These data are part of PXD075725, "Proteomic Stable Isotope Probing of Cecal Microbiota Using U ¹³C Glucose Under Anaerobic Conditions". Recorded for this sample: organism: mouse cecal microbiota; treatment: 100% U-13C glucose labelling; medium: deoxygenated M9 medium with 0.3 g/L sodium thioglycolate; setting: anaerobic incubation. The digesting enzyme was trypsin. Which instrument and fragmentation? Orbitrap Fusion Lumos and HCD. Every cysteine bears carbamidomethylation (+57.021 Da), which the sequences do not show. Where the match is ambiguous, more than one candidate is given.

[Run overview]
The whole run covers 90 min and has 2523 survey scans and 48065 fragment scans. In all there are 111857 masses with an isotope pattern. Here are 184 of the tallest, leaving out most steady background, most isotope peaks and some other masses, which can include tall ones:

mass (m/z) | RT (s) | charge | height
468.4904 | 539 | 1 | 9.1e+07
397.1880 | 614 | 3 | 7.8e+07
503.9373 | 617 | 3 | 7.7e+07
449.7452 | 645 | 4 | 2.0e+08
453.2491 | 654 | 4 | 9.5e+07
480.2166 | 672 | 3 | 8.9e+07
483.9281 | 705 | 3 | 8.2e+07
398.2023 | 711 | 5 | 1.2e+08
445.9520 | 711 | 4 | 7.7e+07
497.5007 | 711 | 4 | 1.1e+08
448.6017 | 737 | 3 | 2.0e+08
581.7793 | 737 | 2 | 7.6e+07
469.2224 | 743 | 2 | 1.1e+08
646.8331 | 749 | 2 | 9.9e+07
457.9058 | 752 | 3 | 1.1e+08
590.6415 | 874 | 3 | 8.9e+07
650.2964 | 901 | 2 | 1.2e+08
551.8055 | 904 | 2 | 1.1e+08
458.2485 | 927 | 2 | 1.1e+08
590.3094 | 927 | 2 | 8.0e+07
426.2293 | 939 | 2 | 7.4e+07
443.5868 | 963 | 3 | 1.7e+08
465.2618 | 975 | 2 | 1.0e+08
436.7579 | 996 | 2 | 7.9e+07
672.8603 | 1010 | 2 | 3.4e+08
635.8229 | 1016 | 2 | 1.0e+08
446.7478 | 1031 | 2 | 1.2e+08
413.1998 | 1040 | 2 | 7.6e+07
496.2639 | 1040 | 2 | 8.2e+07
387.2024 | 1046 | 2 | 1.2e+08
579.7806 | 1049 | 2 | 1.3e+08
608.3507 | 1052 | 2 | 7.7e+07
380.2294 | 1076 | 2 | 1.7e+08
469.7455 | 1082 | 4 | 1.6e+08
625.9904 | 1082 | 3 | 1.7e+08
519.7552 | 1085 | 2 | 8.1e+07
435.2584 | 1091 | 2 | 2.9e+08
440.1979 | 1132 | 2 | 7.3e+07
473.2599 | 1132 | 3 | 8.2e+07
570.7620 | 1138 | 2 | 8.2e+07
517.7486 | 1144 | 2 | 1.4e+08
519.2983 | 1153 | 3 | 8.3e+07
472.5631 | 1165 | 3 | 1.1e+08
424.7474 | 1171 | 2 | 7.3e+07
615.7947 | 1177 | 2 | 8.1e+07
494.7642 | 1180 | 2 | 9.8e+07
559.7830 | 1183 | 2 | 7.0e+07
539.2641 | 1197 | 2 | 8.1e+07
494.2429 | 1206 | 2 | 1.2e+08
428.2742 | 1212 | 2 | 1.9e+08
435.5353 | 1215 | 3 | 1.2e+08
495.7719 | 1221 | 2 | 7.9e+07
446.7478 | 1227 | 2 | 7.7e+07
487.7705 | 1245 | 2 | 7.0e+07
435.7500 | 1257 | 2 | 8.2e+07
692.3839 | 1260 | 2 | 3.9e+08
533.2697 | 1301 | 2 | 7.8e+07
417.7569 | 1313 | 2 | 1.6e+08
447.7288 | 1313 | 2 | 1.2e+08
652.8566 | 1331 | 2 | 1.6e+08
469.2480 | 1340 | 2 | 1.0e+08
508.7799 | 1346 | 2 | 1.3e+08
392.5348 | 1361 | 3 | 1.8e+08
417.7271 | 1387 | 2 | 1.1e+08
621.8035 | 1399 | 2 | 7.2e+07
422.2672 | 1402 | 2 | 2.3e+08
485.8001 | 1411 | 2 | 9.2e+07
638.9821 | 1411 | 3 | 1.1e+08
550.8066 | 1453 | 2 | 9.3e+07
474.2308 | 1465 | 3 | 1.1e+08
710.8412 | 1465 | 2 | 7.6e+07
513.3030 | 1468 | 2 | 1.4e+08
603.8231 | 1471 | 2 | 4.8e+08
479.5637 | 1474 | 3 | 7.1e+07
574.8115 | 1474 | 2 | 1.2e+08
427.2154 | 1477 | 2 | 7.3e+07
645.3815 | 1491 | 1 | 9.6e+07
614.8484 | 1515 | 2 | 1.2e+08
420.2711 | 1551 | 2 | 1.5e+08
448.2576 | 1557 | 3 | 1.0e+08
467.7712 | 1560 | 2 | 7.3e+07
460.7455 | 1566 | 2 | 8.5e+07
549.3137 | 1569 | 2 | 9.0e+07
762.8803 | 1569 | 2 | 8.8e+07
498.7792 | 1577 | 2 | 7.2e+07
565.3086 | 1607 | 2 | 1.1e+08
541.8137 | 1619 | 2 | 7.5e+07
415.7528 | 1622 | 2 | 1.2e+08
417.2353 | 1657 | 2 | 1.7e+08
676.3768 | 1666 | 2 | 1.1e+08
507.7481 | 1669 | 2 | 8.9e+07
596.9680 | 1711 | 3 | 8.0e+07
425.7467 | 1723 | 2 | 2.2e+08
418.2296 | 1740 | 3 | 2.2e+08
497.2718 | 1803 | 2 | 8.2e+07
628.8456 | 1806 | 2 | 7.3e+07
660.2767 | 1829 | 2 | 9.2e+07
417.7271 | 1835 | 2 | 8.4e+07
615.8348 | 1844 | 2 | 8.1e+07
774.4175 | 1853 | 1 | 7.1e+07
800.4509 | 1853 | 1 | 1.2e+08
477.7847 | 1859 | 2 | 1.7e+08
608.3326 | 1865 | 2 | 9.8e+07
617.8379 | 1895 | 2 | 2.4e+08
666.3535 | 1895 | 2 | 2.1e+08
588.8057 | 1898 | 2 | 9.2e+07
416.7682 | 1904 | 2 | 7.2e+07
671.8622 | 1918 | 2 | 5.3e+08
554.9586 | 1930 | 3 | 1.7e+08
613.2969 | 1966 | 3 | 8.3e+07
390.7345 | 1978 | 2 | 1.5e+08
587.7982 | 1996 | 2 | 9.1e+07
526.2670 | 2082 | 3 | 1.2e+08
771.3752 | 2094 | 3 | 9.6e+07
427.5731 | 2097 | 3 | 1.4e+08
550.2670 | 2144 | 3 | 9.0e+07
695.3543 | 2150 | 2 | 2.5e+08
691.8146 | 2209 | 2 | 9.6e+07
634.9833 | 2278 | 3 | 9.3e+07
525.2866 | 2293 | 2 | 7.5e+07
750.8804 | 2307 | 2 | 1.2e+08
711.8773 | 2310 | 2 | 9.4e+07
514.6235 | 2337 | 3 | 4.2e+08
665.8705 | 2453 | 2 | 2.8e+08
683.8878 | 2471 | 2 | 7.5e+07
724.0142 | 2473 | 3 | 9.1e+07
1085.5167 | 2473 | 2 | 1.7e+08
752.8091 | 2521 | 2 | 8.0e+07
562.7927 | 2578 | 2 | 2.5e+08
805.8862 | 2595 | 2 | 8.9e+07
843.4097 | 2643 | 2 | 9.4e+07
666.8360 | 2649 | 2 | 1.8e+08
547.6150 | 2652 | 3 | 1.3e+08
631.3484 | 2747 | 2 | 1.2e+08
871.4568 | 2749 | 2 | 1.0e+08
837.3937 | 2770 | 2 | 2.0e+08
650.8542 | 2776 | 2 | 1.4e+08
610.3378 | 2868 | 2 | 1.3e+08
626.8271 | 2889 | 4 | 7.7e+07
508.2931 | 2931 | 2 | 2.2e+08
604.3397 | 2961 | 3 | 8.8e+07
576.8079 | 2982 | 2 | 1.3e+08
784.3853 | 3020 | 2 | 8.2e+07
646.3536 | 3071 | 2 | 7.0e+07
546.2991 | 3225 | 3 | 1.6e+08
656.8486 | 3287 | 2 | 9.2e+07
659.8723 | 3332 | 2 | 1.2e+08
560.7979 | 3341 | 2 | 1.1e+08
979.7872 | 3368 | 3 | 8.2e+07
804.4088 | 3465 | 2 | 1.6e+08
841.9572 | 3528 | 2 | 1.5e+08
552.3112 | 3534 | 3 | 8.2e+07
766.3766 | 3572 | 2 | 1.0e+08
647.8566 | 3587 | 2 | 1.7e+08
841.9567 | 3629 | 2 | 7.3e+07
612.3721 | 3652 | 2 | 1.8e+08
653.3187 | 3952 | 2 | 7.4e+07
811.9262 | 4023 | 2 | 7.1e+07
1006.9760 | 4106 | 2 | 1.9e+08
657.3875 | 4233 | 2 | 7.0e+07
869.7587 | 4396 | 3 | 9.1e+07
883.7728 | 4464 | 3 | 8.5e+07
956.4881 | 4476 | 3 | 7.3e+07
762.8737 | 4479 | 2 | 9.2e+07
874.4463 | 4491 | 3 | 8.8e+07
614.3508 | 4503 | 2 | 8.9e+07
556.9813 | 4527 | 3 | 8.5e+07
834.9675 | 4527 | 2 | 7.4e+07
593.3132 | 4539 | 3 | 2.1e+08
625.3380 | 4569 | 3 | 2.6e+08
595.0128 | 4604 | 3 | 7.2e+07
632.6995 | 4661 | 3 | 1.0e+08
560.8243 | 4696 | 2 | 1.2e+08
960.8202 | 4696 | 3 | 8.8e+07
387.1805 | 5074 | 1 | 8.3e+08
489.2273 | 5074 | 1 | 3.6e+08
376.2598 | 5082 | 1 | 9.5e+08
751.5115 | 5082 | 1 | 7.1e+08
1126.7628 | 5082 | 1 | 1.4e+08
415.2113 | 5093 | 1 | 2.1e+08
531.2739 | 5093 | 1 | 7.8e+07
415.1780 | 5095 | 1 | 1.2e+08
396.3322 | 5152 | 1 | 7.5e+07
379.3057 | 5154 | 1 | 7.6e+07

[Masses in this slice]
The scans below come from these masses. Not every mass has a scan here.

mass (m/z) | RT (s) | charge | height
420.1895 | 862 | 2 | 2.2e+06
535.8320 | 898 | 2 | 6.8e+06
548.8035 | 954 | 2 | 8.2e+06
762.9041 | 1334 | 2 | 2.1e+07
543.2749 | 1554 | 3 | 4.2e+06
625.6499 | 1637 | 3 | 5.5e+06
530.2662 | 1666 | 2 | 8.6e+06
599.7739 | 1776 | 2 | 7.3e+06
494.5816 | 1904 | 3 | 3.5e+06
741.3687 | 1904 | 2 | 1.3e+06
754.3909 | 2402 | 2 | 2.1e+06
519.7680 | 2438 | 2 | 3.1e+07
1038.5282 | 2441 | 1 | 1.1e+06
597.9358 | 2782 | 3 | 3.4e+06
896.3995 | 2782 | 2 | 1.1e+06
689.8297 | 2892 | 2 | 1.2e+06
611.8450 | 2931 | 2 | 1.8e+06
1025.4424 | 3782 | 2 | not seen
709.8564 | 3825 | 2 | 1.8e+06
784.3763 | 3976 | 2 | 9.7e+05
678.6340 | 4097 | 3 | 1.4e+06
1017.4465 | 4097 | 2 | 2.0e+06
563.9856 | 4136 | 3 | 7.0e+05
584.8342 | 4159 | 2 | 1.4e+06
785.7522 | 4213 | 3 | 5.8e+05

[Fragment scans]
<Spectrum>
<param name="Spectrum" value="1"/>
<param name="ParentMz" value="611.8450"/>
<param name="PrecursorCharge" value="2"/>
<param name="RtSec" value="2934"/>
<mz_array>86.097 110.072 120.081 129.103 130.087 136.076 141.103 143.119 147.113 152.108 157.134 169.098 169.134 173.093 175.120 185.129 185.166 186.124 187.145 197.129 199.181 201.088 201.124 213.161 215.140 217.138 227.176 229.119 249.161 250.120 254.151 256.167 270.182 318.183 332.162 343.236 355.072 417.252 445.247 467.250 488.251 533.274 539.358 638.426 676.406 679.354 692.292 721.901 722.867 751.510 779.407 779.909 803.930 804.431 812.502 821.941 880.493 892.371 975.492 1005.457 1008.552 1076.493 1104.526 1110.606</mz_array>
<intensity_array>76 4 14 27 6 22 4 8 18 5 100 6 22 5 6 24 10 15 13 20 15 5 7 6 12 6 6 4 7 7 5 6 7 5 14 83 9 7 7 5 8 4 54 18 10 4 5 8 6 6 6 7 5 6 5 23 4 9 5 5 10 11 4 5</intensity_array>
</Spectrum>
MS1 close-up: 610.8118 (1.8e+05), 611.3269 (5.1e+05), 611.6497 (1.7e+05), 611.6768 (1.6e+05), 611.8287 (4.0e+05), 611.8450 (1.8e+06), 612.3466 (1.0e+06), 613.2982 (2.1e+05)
Interpreted peaks:
y1	147.113
y6	676.406
y8	880.493
y10	1008.552
b2	215.140
y1-H2O	129.103
y1-NH3	130.087
y2-H2O	186.124
b2-H2O	197.129
b3-H2O	254.151
a2	187.145
imm. L/I	86.097
imm. F	120.081
imm. Y	136.076
Best match: ITGAGFPVYLGK
Match confidence: 0.90

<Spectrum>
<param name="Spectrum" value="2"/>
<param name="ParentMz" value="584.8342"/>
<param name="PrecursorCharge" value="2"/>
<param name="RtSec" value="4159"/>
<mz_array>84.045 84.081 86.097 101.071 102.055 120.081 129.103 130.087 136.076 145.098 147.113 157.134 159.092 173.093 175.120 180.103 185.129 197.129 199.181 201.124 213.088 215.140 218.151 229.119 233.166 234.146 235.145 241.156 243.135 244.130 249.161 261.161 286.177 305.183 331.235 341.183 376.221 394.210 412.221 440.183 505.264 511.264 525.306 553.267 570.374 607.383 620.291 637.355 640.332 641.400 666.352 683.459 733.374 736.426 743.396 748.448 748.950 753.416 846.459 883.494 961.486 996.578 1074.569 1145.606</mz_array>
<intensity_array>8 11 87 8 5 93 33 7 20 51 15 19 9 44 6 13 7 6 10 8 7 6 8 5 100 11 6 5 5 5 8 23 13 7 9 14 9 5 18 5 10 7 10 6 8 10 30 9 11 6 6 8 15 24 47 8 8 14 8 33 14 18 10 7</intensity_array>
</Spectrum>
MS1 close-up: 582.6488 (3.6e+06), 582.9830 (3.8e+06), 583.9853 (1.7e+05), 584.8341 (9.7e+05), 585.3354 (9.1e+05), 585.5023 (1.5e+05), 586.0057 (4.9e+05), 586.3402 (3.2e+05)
Interpreted peaks:
y1	147.113
y2	218.151
y3	331.235
y5	607.383
y6	736.426
y7	883.494
y8	996.578
b2	173.093
b3	286.177
y1-H2O	129.103
y1-NH3	130.087
y2-NH3	201.124
y9-H2O²⁺	525.306
a2	145.098
int. AL-CO	157.134
int. AL	185.129
int. LF-CO	233.166
int. LF	261.161
int. FEY	440.183
int. LFEY	553.267
imm. E-H2O	84.045
imm. K-NH3	84.081
imm. L/I	86.097
imm. E	102.055
imm. F	120.081
imm. Y	136.076
Best match: TALFEYLIAK
Match confidence: 0.99

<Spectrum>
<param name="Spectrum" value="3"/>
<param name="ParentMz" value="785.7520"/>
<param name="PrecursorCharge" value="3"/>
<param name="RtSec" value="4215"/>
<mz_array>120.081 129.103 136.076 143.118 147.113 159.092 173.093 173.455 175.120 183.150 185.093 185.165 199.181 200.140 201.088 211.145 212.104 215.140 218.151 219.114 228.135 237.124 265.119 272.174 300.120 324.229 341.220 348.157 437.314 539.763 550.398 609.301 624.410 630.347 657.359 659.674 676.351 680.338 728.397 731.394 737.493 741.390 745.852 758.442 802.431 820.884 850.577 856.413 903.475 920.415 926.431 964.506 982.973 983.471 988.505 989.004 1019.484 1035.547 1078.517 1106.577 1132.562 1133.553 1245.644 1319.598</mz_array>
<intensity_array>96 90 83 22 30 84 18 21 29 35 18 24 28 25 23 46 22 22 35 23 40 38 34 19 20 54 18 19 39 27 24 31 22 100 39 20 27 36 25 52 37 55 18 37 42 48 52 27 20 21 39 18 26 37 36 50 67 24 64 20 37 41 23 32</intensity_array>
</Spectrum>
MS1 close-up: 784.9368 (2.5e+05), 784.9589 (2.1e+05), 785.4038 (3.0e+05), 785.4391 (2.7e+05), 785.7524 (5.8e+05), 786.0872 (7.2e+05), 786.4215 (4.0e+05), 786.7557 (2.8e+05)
Interpreted peaks:
y1	147.113
y2	218.151
y6	630.347
y7	731.394
y8	802.431
y9	903.475
y13	1319.598
b6	624.410
b7	737.493
b8	850.577
y1-H2O	129.103
y2-H2O	200.140
imm. W	159.092
Best match: IKAPTLLIWGEDDTATPLSDAK
Match confidence: 0.99

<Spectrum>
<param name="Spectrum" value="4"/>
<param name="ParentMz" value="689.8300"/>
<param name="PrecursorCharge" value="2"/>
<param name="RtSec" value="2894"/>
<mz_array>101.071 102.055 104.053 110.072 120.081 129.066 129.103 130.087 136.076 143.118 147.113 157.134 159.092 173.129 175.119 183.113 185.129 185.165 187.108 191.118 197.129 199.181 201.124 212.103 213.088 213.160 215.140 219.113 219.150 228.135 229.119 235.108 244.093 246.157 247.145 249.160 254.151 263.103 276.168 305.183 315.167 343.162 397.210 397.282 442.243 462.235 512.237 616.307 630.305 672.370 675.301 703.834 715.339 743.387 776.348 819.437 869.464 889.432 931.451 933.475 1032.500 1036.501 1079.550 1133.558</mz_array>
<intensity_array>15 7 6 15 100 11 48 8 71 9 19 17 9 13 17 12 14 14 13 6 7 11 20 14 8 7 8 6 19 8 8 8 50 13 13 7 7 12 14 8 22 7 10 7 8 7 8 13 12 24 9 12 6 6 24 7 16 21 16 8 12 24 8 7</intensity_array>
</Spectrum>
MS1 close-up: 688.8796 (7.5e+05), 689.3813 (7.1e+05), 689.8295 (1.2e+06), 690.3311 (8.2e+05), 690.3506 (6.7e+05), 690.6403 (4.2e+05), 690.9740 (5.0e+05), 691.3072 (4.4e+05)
Interpreted peaks:
y1	147.113
y3	397.210
y4	512.237
y5	675.301
y6	776.348
y7	889.432
y8	1036.501
b2	129.066
b3	244.093
b4	343.162
y1-H2O	129.103
y1-NH3	130.087
a2	101.071
a4	315.167
imm. F	120.081
imm. Y	136.076
Best match: AGDVFLTYDSYK
Match confidence: 0.99
Apparently also in the isolation window: VFAENFPIADTR (2+, m/z 690.35): y1 175.119, b2 247.145, y2 276.168, y4 462.235, y6 672.370, y7 819.437, y8 933.475, y10 1133.558

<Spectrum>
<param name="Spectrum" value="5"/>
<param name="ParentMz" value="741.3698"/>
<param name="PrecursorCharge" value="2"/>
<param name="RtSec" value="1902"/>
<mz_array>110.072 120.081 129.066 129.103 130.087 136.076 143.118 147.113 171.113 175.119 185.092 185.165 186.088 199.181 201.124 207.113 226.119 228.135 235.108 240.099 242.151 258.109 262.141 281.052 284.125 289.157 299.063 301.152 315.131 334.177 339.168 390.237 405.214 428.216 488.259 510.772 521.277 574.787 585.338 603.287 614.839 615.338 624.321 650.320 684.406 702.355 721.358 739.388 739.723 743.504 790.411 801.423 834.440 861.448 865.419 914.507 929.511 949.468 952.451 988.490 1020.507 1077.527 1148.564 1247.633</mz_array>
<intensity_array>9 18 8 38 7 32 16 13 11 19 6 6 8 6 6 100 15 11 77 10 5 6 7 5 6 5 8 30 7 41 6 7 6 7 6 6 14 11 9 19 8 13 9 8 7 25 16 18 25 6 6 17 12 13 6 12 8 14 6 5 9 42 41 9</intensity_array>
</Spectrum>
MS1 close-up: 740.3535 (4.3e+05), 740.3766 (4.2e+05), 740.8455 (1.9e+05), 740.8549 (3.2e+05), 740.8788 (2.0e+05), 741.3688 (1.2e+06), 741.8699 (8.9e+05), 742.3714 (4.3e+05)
Interpreted peaks:
y1	147.113
y2	262.141
y3	390.237
y4	521.277
y5	650.320
y6	721.358
y7	834.440
y8	949.468
y9	1020.507
y10	1077.527
y11	1148.564
y11²⁺	574.787
y12	1247.633
y12²⁺	624.321
b2	235.108
b3	334.177
b4	405.214
y1-H2O	129.103
y1-NH3	130.087
a2	207.113
int. AG	129.066
int. VA-CO	143.118
int. VA	171.113
int. VAG	228.135
int. AGAD	315.131
imm. F	120.081
Best match: SFVAGADIAEMKDK
Match confidence: 0.99

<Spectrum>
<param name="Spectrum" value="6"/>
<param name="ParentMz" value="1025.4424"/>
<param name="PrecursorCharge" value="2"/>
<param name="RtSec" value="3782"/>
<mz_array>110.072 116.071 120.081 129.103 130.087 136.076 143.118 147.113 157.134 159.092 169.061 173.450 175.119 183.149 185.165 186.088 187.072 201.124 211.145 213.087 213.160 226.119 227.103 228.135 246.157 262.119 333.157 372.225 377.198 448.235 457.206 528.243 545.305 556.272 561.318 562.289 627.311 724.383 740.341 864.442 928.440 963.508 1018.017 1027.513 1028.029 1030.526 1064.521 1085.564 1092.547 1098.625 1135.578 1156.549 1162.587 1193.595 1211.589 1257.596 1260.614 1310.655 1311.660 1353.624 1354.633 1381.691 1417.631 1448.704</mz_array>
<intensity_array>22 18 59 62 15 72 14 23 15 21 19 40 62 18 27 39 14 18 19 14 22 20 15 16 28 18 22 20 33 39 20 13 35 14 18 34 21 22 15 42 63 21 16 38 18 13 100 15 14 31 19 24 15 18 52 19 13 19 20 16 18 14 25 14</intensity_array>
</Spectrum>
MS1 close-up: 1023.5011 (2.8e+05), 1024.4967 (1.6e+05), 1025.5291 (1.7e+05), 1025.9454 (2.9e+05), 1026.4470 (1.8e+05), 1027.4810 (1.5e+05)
Interpreted peaks:
y1	175.119
y2	246.157
y3	377.198
y4	448.235
y5	561.318
y6	724.383
y8	928.440
y9	1027.513
y10	1156.549
y11	1257.596
y12	1417.631
b2	186.088
b3	333.157
y8-CH4SO	864.442
y9-CH4SO	963.508
y10-CH4SO	1092.547
y11-CH4SO	1193.595
y12-CH4SO	1353.624
b2-NH3	169.061
imm. F	120.081
imm. Y	136.076
y12-CH4SO iso1	1354.633
Best match: ANFNGECTEVGM[Oxidation]YLAMAR
Match confidence: 0.99

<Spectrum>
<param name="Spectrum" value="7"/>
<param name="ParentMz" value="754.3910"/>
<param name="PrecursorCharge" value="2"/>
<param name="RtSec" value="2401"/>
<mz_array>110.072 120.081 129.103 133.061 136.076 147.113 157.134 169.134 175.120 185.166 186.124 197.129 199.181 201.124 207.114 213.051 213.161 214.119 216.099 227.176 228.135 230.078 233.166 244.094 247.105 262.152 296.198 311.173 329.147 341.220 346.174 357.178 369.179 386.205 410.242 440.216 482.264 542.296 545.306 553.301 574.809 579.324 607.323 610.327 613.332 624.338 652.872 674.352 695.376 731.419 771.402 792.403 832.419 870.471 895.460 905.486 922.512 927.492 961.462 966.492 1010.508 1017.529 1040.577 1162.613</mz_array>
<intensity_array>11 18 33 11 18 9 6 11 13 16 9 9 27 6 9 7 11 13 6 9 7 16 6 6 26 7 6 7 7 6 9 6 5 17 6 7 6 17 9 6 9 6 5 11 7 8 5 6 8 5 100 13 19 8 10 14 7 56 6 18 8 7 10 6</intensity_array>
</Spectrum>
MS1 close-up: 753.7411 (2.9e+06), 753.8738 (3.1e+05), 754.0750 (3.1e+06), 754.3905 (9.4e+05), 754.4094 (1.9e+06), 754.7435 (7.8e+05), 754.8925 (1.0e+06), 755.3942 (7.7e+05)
Interpreted peaks:
y1	133.061
y2	247.105
y3	346.174
y5	542.296
y6	613.332
b3	369.179
b4	482.264
b5	553.301
b6	624.338
b7	695.376
b9	895.460
b10	966.492
b12	1162.613
y2-NH3	230.078
y3-NH3	329.147
int. AAA	214.119
int. PVV	296.198
int. PVVN	410.242
Best match: [Gln->pyro-Glu]-QKEIAAAAEAPVVNN
Match confidence: 0.99

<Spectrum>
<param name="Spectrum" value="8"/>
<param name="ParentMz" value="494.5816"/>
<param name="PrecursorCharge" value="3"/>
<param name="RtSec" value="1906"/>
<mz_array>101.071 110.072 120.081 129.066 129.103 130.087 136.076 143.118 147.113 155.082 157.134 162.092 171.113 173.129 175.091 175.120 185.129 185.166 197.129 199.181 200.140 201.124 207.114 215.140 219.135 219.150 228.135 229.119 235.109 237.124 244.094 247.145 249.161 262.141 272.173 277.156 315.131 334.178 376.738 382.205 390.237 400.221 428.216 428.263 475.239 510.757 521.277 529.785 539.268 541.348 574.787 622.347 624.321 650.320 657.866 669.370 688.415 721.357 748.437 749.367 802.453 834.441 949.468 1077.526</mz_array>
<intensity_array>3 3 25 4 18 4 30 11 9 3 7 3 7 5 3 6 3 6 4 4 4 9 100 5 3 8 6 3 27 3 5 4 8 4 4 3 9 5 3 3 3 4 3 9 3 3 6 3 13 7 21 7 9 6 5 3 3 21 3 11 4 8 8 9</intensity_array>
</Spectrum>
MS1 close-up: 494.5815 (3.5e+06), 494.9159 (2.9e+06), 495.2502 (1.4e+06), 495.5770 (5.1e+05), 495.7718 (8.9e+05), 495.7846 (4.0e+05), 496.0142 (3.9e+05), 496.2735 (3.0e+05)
The same neutral mass as scan 5, at another charge and at about the same time. Shared peaks include that scan's y4, y5, y6, y7, y8, y10, y11²⁺ and y12²⁺.
Interpreted peaks:
y1	147.113
y2	262.141
y3	390.237
y4	521.277
y5	650.320
y6	721.357
y7	834.441
y8	949.468
y8²⁺	475.239
y9²⁺	510.757
y10	1077.526
y10²⁺	539.268
y11²⁺	574.787
y12²⁺	624.321
b2	235.109
b3	334.178
y1-H2O	129.103
y1-NH3	130.087
a2	207.114
int. AG-CO	101.071
int. AG	129.066
int. VA-CO	143.118
int. IA-CO	157.134
int. VA	171.113
int. IA	185.129
int. DI-CO	201.124
int. FV-CO	219.150
int. VAG	228.135
int. DI	229.119
int. GAD	244.094
int. FV	247.145
int. AGAD	315.131
imm. F	120.081
Best match: SFVAGADIAEMKDK
Match confidence: 0.99

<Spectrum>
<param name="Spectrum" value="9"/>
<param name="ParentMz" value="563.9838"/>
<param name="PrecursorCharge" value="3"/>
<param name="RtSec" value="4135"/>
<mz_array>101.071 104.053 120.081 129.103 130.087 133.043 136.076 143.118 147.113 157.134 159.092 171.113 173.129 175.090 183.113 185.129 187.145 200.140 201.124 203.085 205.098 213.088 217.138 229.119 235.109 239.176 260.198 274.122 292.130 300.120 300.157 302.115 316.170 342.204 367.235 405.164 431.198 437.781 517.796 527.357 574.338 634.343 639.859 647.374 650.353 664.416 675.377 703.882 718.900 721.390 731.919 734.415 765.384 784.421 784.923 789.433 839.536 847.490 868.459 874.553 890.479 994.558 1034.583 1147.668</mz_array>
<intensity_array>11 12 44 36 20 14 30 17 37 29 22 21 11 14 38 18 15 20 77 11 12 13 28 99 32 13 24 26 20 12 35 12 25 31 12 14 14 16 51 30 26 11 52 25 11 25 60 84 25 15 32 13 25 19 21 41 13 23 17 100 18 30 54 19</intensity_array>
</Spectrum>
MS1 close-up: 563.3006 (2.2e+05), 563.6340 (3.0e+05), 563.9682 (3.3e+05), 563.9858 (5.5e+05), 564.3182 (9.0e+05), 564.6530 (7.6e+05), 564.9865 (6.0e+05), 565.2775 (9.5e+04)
Interpreted peaks:
y1	147.113
y6	647.374
y8	847.490
y9	994.558
y13²⁺	703.882
b2	171.113
y1-H2O	129.103
y1-NH3	130.087
a2	143.118
imm. F	120.081
Best match: IGLPDSIFSITVDGKK
Match confidence: 0.90

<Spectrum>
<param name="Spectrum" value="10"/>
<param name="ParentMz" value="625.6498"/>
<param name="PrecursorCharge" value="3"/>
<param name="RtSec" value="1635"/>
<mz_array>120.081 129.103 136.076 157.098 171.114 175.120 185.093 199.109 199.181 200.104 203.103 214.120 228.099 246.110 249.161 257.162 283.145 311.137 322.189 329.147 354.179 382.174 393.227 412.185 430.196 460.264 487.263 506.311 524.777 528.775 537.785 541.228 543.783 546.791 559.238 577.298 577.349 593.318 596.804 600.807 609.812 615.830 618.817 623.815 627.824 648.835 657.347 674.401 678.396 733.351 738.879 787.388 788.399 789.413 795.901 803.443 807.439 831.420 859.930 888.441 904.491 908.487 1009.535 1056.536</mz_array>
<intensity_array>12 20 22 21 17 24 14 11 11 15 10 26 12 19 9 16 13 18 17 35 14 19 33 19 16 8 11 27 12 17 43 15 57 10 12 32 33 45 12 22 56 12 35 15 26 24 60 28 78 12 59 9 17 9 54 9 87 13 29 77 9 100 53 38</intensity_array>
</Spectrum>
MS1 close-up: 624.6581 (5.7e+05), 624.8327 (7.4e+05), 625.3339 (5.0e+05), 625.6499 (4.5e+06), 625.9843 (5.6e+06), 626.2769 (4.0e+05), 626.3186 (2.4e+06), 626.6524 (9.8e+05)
Interpreted peaks:
y1	175.120
y3	460.264
y9²⁺	543.783
y10²⁺	593.318
y11²⁺	657.347
y12²⁺	738.879
y13²⁺	795.901
y14²⁺	831.420
y15²⁺	859.930
y16²⁺	888.441
b2	157.098
b3	214.120
y11-NH3²⁺	648.835
y13-NH3²⁺	787.388
b5-NH3	382.174
a2	129.103
imm. Y	136.076
Best match: VGGANYQVPVEVSDERR
Match confidence: 0.99
Apparently also in the isolation window: SGTTTEPALAFR (2+, m/z 625.82): b3 246.110, y2 322.189, y3 393.227, y4 506.311, y5 577.349, y6 674.401, y7 803.443, y8 904.491

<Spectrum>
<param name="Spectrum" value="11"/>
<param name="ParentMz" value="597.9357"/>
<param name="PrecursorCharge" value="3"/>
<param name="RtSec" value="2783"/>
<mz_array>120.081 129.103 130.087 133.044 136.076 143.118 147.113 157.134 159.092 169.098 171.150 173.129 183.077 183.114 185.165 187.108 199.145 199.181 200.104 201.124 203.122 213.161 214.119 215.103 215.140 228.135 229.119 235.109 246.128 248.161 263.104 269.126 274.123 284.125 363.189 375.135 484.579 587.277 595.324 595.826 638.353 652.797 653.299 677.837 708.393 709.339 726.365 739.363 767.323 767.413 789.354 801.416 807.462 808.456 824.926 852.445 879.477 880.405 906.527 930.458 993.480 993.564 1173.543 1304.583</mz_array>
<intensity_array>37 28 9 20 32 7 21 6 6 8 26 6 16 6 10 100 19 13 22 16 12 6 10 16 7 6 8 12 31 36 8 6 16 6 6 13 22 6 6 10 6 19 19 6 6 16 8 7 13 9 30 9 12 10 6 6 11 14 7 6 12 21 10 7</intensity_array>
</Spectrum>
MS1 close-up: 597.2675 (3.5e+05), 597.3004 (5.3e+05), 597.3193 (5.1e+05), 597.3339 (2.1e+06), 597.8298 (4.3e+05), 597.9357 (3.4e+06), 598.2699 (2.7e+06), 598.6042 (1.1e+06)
Interpreted peaks:
y1	147.113
y2	248.161
y3	363.189
y5	638.353
y6	801.416
y7	930.458
y9	1173.543
y9²⁺	587.277
y10	1304.583
y10²⁺	652.797
y11²⁺	709.339
y12²⁺	789.354
b2	215.103
b3	375.135
y1-H2O	129.103
y1-NH3	130.087
a2	187.108
int. CL-CO	246.128
int. CL	274.123
imm. F	120.081
imm. C(cam)	133.044
imm. Y	136.076
y10²⁺ iso1	653.299
Best match: DVCLMDQEYFKDTK
Match confidence: 0.99

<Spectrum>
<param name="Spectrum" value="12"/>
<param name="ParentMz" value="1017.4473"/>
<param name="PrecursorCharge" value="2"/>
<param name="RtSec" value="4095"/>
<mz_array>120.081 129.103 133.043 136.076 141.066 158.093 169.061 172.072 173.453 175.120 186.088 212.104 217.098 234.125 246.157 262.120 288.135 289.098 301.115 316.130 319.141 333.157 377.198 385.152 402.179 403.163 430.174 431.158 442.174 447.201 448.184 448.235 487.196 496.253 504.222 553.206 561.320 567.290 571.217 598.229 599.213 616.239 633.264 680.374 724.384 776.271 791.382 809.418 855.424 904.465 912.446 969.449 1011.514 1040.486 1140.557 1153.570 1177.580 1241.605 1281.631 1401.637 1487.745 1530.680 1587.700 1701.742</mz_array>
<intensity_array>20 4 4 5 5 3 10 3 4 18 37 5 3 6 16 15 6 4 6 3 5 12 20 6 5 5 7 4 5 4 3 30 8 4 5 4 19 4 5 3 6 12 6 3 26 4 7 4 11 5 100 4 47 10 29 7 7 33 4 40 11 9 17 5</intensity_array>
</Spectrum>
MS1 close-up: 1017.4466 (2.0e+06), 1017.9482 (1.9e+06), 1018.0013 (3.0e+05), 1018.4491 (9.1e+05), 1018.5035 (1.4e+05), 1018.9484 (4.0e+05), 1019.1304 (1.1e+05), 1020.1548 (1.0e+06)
Against scan 6, this peptide measures about 15.99 Da lighter. The peaks in common include that scan's b2, b3, y1, y2, y3, y4, y5 and y6. Moved by the same mass: that scan's y8 to 912.446, y9 to 1011.514, y10 to 1140.557, y11 to 1241.605, y12 to 1401.637.
Interpreted peaks:
y1	175.120
y2	246.157
y3	377.198
y4	448.235
y5	561.320
y6	724.384
y7	855.424
y8	912.446
y9	1011.514
y10	1140.557
y11	1241.605
y12	1401.637
y13	1530.680
y14	1587.700
y15	1701.742
b2	186.088
b3	333.157
b4	447.201
b5	504.222
b6	633.264
b2-NH3	169.061
b3-NH3	316.130
b4-NH3	430.174
b5-NH3	487.196
b6-NH3	616.239
b7-NH3	776.271
a2	158.093
int. NG	172.072
int. NF-CO	234.125
int. NF	262.120
int. NGE	301.115
int. FNG	319.141
int. FNGE	448.184
imm. F	120.081
imm. C(cam)	133.043
imm. Y	136.076
Best match: ANFNGECTEVGMYLAMAR
Match confidence: 0.99

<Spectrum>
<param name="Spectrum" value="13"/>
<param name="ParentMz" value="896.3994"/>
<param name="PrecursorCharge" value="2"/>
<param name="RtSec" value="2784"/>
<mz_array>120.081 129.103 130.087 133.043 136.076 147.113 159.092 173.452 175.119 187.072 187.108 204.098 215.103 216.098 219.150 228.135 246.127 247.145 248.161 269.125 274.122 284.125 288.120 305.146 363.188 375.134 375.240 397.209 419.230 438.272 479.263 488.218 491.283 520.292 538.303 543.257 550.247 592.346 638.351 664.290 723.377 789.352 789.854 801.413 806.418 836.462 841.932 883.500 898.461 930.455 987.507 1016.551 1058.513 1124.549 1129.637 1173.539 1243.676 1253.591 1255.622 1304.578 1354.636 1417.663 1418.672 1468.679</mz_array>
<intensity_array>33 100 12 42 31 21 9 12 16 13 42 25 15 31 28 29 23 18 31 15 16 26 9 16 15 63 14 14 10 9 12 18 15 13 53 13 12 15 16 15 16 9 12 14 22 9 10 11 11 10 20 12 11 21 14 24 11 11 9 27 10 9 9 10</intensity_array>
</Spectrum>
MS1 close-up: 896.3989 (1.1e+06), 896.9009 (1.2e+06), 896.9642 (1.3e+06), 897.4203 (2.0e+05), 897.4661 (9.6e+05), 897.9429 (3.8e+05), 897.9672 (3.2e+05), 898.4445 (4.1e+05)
The same neutral mass as scan 11, in a different charge state and at about the same time. Shared peaks include that scan's y2, y3, y5, y6, y7, y9, y10 and y12²⁺.
Interpreted peaks:
y1	147.113
y2	248.161
y3	363.188
y4	491.283
y5	638.351
y6	801.413
y7	930.455
y8	1058.513
y9	1173.539
y10	1304.578
y11	1417.663
y12²⁺	789.352
b2	215.103
b3	375.134
b4	488.218
y1-H2O	129.103
y1-NH3	130.087
a2	187.108
imm. F	120.081
imm. C(cam)	133.043
imm. Y	136.076
y12²⁺ iso1	789.854
y11 iso1	1418.672
Best match: DVCLMDQEYFKDTK
Match confidence: 0.99

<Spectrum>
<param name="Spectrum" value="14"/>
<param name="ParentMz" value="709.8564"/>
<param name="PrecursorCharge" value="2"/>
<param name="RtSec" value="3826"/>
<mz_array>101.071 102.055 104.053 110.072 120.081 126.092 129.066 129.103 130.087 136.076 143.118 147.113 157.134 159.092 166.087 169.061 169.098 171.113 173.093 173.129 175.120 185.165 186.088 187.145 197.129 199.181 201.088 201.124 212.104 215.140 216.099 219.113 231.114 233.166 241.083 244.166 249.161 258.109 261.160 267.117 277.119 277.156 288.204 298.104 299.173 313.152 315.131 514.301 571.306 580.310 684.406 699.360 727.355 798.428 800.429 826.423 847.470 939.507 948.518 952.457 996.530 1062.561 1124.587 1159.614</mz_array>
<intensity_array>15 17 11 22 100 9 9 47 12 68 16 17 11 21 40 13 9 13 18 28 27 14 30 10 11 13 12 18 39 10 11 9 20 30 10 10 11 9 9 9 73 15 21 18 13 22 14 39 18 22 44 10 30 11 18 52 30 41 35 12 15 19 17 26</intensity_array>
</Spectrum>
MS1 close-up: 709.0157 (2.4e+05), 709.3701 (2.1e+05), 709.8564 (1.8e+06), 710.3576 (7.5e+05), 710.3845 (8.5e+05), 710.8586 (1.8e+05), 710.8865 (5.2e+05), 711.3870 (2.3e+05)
Interpreted peaks:
y1	166.087
b7	727.355
b8	826.423
b9	939.507
b10	996.530
b11	1124.587
y2-H2O	277.119
a7	699.360
a8	798.428
int. LGQ	299.173
int. GQE	315.131
imm. Q	101.071
imm. E	102.055
imm. H	110.072
imm. F	120.081
Best match: GGSQLHFVLGQEF
Match confidence: 0.85

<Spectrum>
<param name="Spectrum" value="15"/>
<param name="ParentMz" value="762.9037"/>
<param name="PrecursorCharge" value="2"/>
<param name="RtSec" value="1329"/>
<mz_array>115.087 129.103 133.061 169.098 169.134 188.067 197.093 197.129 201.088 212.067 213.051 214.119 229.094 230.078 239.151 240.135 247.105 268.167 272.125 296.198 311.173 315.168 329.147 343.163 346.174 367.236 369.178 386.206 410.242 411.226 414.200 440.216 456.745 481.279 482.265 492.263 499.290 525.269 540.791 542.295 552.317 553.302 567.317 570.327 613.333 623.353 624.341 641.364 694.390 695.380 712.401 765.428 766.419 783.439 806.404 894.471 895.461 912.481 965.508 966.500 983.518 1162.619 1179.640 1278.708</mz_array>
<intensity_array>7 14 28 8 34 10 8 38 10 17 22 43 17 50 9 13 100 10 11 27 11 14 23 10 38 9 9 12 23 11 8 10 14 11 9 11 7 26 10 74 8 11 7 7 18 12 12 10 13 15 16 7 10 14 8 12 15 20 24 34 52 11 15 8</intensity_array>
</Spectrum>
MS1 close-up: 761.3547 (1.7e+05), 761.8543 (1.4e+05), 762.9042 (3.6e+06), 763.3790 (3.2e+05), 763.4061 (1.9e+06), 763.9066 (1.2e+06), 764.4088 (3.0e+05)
Against scan 7, the neutral mass is about 17.03 Da heavier. Shared peaks include that scan's y1, y2, y3, y5 and y6. Shifted by that mass: scan 7's b3 to 386.206, b4 to 499.290, b5 to 570.327, b6 to 641.364, b7 to 712.401.
Interpreted peaks:
y1	133.061
y2	247.105
y3	346.174
y5	542.295
y6	613.333
b3	386.206
b4	499.290
b5	570.327
b6	641.364
b7	712.401
b8	783.439
b9	912.481
b9²⁺	456.745
b10	983.518
b10²⁺	492.263
b11²⁺	540.791
b12	1179.640
b13	1278.708
y2-H2O	229.094
y2-NH3	230.078
y3-NH3	329.147
y5-NH3	525.269
b2-H2O	239.151
b2-NH3	240.135
b3-NH3	369.178
b4-H2O	481.279
b4-NH3	482.265
b5-H2O	552.317
b5-NH3	553.302
b6-H2O	623.353
b6-NH3	624.341
b7-H2O	694.390
b7-NH3	695.380
b8-H2O	765.428
b8-NH3	766.419
b9-H2O	894.471
b9-NH3	895.461
b10-H2O	965.508
b10-NH3	966.500
b12-NH3	1162.619
int. AP	169.098
int. PV-CO	169.134
int. PV	197.129
int. AE	201.088
int. VN	214.119
int. APV	268.167
int. AAE	272.125
int. PVV	296.198
int. AAAE	343.163
int. APVV	367.236
int. PVVN	410.242
Best match: QKEIAAAAEAPVVNN
Match confidence: 0.99

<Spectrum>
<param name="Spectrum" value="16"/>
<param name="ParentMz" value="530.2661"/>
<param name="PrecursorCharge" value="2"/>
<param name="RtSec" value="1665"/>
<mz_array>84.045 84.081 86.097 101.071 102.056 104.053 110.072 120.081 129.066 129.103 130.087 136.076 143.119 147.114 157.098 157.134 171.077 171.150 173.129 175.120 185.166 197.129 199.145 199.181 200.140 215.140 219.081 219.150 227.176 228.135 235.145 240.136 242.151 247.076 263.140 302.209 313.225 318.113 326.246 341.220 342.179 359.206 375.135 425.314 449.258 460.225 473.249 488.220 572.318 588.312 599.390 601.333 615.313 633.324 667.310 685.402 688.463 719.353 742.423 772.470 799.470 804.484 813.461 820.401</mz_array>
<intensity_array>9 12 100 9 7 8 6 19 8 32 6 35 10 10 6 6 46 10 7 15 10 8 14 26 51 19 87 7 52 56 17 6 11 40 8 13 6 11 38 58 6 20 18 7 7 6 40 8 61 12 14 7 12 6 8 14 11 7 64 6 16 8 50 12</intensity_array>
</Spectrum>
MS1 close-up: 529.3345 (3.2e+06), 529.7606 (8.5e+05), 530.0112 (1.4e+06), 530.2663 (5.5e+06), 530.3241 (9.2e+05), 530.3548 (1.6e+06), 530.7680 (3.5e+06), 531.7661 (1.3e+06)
Interpreted peaks:
y1	175.120
y3	359.206
y4	473.249
y5	572.318
y6	685.402
y7	742.423
y8	813.461
b2	247.076
b3	318.113
b4	375.135
b5	488.220
y3-NH3	342.179
a2	219.081
a5	460.225
int. AG-CO	101.071
int. AG	129.066
int. AGL	242.151
int. AGLV	341.220
imm. L/I	86.097
imm. M	104.053
Best match: DMAGLVNPSR
Match confidence: 0.99

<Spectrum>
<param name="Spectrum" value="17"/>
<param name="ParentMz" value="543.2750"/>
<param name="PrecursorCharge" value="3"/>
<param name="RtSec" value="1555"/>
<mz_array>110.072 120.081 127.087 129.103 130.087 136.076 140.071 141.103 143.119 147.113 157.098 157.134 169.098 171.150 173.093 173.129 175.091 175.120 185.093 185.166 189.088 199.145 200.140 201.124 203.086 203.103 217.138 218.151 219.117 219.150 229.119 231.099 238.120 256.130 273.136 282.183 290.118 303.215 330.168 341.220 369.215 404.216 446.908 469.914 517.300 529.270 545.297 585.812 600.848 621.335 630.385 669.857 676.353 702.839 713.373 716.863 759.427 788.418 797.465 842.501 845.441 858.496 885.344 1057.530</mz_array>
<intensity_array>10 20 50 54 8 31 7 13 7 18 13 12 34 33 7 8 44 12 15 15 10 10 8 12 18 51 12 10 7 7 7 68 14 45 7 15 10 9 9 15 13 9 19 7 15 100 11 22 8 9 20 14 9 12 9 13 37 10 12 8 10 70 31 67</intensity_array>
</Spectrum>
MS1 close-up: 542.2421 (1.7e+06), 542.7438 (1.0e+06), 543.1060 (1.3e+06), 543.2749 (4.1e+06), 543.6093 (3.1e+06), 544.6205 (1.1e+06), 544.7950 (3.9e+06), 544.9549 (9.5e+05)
Interpreted peaks:
y1	175.120
y2	303.215
y9	1057.530
y9²⁺	529.270
y10²⁺	585.812
y11²⁺	621.335
y12²⁺	669.857
y12³⁺	446.908
y13²⁺	713.373
b2	203.086
b3	290.118
a2	175.091
int. SPA-H2O	238.120
int. SPA	256.130
int. PAI	282.183
int. SPAI	369.215
Best match: AMSPAIPADNDLEKR
Match confidence: 0.99

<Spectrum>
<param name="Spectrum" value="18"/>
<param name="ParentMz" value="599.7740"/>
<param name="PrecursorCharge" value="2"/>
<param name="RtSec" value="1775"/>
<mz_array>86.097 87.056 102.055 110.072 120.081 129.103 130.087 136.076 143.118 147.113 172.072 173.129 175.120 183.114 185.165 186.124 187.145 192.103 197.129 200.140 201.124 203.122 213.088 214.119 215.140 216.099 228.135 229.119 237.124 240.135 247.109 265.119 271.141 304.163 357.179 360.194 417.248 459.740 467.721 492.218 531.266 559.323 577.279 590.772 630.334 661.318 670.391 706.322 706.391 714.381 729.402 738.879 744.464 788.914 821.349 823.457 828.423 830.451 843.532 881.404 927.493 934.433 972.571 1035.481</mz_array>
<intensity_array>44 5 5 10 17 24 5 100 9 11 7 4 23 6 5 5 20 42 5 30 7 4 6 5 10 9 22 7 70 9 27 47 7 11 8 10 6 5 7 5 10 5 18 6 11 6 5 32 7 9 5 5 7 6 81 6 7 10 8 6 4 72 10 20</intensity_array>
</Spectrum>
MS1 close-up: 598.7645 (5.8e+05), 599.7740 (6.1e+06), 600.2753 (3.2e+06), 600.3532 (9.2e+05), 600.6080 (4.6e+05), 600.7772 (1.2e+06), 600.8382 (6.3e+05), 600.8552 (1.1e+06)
Interpreted peaks: nothing assigned
Best match: unidentified

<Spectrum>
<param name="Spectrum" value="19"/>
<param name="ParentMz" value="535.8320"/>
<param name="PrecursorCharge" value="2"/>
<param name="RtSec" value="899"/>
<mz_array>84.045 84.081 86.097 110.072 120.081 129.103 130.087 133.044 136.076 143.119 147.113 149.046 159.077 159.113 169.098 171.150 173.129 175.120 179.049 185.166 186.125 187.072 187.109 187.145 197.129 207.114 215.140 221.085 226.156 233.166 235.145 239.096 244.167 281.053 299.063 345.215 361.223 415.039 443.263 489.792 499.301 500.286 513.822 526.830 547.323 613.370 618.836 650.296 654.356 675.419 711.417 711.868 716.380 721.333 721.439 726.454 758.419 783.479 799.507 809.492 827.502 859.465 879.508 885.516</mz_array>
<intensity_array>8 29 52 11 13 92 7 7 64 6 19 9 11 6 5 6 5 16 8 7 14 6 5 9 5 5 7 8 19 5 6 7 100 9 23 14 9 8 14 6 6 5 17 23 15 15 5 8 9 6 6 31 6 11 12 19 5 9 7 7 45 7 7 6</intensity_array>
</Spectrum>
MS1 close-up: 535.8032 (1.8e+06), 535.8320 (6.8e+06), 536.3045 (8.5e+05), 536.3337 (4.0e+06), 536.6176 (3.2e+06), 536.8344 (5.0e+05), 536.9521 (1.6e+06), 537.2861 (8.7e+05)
Interpreted peaks:
y1	147.113
y2	244.167
y3	345.215
b4	500.286
b5	613.370
b6	726.454
b7	827.502
y1-H2O	129.103
y1-NH3	130.087
y2-H2O	226.156
b7-H2O	809.492
a7	799.507
p-H2O²⁺	526.830
imm. E-H2O	84.045
imm. K-NH3	84.081
imm. L/I	86.097
Best match: RTEIIITPK
Match confidence: 0.99

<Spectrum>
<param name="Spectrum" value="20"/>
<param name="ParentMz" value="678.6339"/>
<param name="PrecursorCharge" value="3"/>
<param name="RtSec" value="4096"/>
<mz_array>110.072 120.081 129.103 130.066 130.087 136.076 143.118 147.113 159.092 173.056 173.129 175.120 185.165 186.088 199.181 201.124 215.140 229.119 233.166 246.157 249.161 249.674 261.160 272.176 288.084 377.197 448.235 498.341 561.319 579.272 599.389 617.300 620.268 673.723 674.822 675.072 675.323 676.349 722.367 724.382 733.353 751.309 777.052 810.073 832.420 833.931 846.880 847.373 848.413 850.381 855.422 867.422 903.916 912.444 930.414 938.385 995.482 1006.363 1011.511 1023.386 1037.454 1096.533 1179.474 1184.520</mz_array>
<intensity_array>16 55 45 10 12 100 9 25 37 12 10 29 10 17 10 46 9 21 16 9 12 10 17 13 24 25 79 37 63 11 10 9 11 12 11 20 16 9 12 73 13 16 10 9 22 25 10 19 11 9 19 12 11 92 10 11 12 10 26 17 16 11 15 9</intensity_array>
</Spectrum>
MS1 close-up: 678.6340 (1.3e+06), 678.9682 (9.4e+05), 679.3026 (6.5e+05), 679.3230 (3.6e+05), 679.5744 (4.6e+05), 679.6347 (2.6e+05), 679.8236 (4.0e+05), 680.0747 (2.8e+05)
Same neutral mass as scan 12, in a different charge state and at about the same time. Shared peaks include that scan's y2, y3, y4, y5, y6, y7, y8 and y9.
Interpreted peaks:
y1	175.120
y2	246.157
y3	377.197
y4	448.235
y5	561.319
y6	724.382
y7	855.422
y8	912.444
y9	1011.511
b2	186.088
b9	1023.386
b11	1179.474
b9-NH3	1006.363
int. EV-CO	201.124
int. EV	229.119
imm. F	120.081
imm. Y	136.076
Best match: ANFNGECTEVGMYLAMAR
Match confidence: 0.99

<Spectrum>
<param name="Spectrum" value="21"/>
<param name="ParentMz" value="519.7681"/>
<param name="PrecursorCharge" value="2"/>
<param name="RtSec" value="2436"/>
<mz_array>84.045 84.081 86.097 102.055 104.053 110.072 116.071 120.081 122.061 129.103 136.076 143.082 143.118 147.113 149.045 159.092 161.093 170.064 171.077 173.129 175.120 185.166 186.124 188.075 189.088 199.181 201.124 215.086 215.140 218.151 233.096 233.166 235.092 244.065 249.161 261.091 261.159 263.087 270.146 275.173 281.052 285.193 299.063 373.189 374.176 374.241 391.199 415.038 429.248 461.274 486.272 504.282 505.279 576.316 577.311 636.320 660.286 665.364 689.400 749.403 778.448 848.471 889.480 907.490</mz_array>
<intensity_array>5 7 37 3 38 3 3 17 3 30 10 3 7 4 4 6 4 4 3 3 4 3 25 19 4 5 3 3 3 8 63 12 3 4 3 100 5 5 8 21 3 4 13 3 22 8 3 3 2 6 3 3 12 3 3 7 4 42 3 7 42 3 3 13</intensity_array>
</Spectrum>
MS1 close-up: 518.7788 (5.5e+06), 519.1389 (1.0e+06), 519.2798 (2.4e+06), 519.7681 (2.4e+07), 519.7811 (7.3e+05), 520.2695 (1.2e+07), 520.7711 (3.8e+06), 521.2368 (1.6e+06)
Interpreted peaks:
y2	218.151
y3	275.173
y4	374.241
y5	461.274
y7	665.364
y8	778.448
y9	907.490
b2	261.091
b3	374.176
y2-NH3	201.124
y9-H2O	889.480
a2	233.096
int. GK	186.124
int. LF-CO	233.166
int. LF	261.159
int. VGK	285.193
int. FGSV	391.199
imm. E-H2O	84.045
imm. K-NH3	84.081
imm. L/I	86.097
imm. E	102.055
imm. M	104.053
imm. F	120.081
Best match: MELFGSVGKA
Match confidence: 0.99
Apparently also in the isolation window: STVLMPFGGK (2+, m/z 518.78): y1 147.113, b2 189.088, y5 505.279, y6 636.320, y7 749.403, y8 848.471

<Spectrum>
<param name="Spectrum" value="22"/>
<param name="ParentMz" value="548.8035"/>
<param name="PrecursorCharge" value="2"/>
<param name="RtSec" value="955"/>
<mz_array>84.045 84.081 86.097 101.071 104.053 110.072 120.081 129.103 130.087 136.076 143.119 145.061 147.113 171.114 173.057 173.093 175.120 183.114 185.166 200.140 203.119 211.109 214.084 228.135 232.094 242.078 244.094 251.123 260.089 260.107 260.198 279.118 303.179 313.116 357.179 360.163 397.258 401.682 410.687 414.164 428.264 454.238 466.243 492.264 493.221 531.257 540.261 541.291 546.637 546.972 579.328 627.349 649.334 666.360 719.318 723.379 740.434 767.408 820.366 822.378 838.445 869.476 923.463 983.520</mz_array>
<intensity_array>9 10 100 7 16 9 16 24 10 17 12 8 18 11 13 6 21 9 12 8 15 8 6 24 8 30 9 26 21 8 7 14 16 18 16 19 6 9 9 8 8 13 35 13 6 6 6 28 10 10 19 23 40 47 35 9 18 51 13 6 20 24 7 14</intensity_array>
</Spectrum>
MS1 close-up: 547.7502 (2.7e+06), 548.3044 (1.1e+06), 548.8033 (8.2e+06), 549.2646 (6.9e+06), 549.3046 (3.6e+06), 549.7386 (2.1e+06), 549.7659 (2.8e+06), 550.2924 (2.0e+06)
Interpreted peaks:
y1	147.113
y2	260.198
y3	397.258
y5	627.349
y6	740.434
y7	869.476
y8	983.520
y8²⁺	492.264
b2	228.135
b3	357.179
y1-H2O	129.103
y1-NH3	130.087
b2-NH3	211.109
a2	200.140
imm. E-H2O	84.045
imm. K-NH3	84.081
imm. L/I	86.097
imm. H	110.072
Best match: INELTEHLK
Match confidence: 0.99

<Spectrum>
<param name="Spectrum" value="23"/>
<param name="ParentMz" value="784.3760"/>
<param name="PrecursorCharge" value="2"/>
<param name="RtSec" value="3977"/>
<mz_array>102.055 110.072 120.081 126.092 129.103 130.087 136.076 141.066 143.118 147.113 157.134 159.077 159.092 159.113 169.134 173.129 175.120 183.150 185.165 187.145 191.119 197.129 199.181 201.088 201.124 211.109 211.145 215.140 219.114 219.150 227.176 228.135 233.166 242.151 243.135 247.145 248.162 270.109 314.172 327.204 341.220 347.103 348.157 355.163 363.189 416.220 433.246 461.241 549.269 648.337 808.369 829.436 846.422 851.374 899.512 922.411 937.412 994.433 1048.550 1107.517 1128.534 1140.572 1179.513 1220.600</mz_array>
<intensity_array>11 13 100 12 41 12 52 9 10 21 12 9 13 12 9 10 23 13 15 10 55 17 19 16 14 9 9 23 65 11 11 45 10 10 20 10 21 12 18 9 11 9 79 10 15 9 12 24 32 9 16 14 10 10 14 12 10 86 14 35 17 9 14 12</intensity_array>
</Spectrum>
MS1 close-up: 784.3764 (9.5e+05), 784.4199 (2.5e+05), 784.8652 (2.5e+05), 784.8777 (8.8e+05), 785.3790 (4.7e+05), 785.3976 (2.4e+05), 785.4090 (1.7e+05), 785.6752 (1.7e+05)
Interpreted peaks: nothing assigned
Best match: unidentified

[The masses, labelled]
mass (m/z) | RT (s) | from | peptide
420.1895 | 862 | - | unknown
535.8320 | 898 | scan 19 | RTEIIITPK
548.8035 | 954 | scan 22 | INELTEHLK
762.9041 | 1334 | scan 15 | QKEIAAAAEAPVVNN
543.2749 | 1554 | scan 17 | AMSPAIPADNDLEKR
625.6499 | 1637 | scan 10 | VGGANYQVPVEVSDERR
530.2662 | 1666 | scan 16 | DMAGLVNPSR
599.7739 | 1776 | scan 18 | unknown
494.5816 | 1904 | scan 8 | SFVAGADIAEMKDK
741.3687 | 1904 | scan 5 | SFVAGADIAEMKDK
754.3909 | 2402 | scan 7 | [Gln->pyro-Glu]-QKEIAAAAEAPVVNN
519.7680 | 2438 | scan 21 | MELFGSVGKA
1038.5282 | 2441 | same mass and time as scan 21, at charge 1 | MELFGSVGKA
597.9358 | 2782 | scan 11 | DVCLMDQEYFKDTK
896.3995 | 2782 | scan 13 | DVCLMDQEYFKDTK
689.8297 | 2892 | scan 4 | AGDVFLTYDSYK
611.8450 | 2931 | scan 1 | ITGAGFPVYLGK
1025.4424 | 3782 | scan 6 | ANFNGECTEVGM[Oxidation]YLAMAR
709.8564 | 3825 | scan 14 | GGSQLHFVLGQEF
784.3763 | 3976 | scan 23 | unknown
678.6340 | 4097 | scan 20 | ANFNGECTEVGMYLAMAR
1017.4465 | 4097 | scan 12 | ANFNGECTEVGMYLAMAR
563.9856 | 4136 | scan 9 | IGLPDSIFSITVDGKK
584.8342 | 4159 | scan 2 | TALFEYLIAK
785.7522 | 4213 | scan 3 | IKAPTLLIWGEDDTATPLSDAK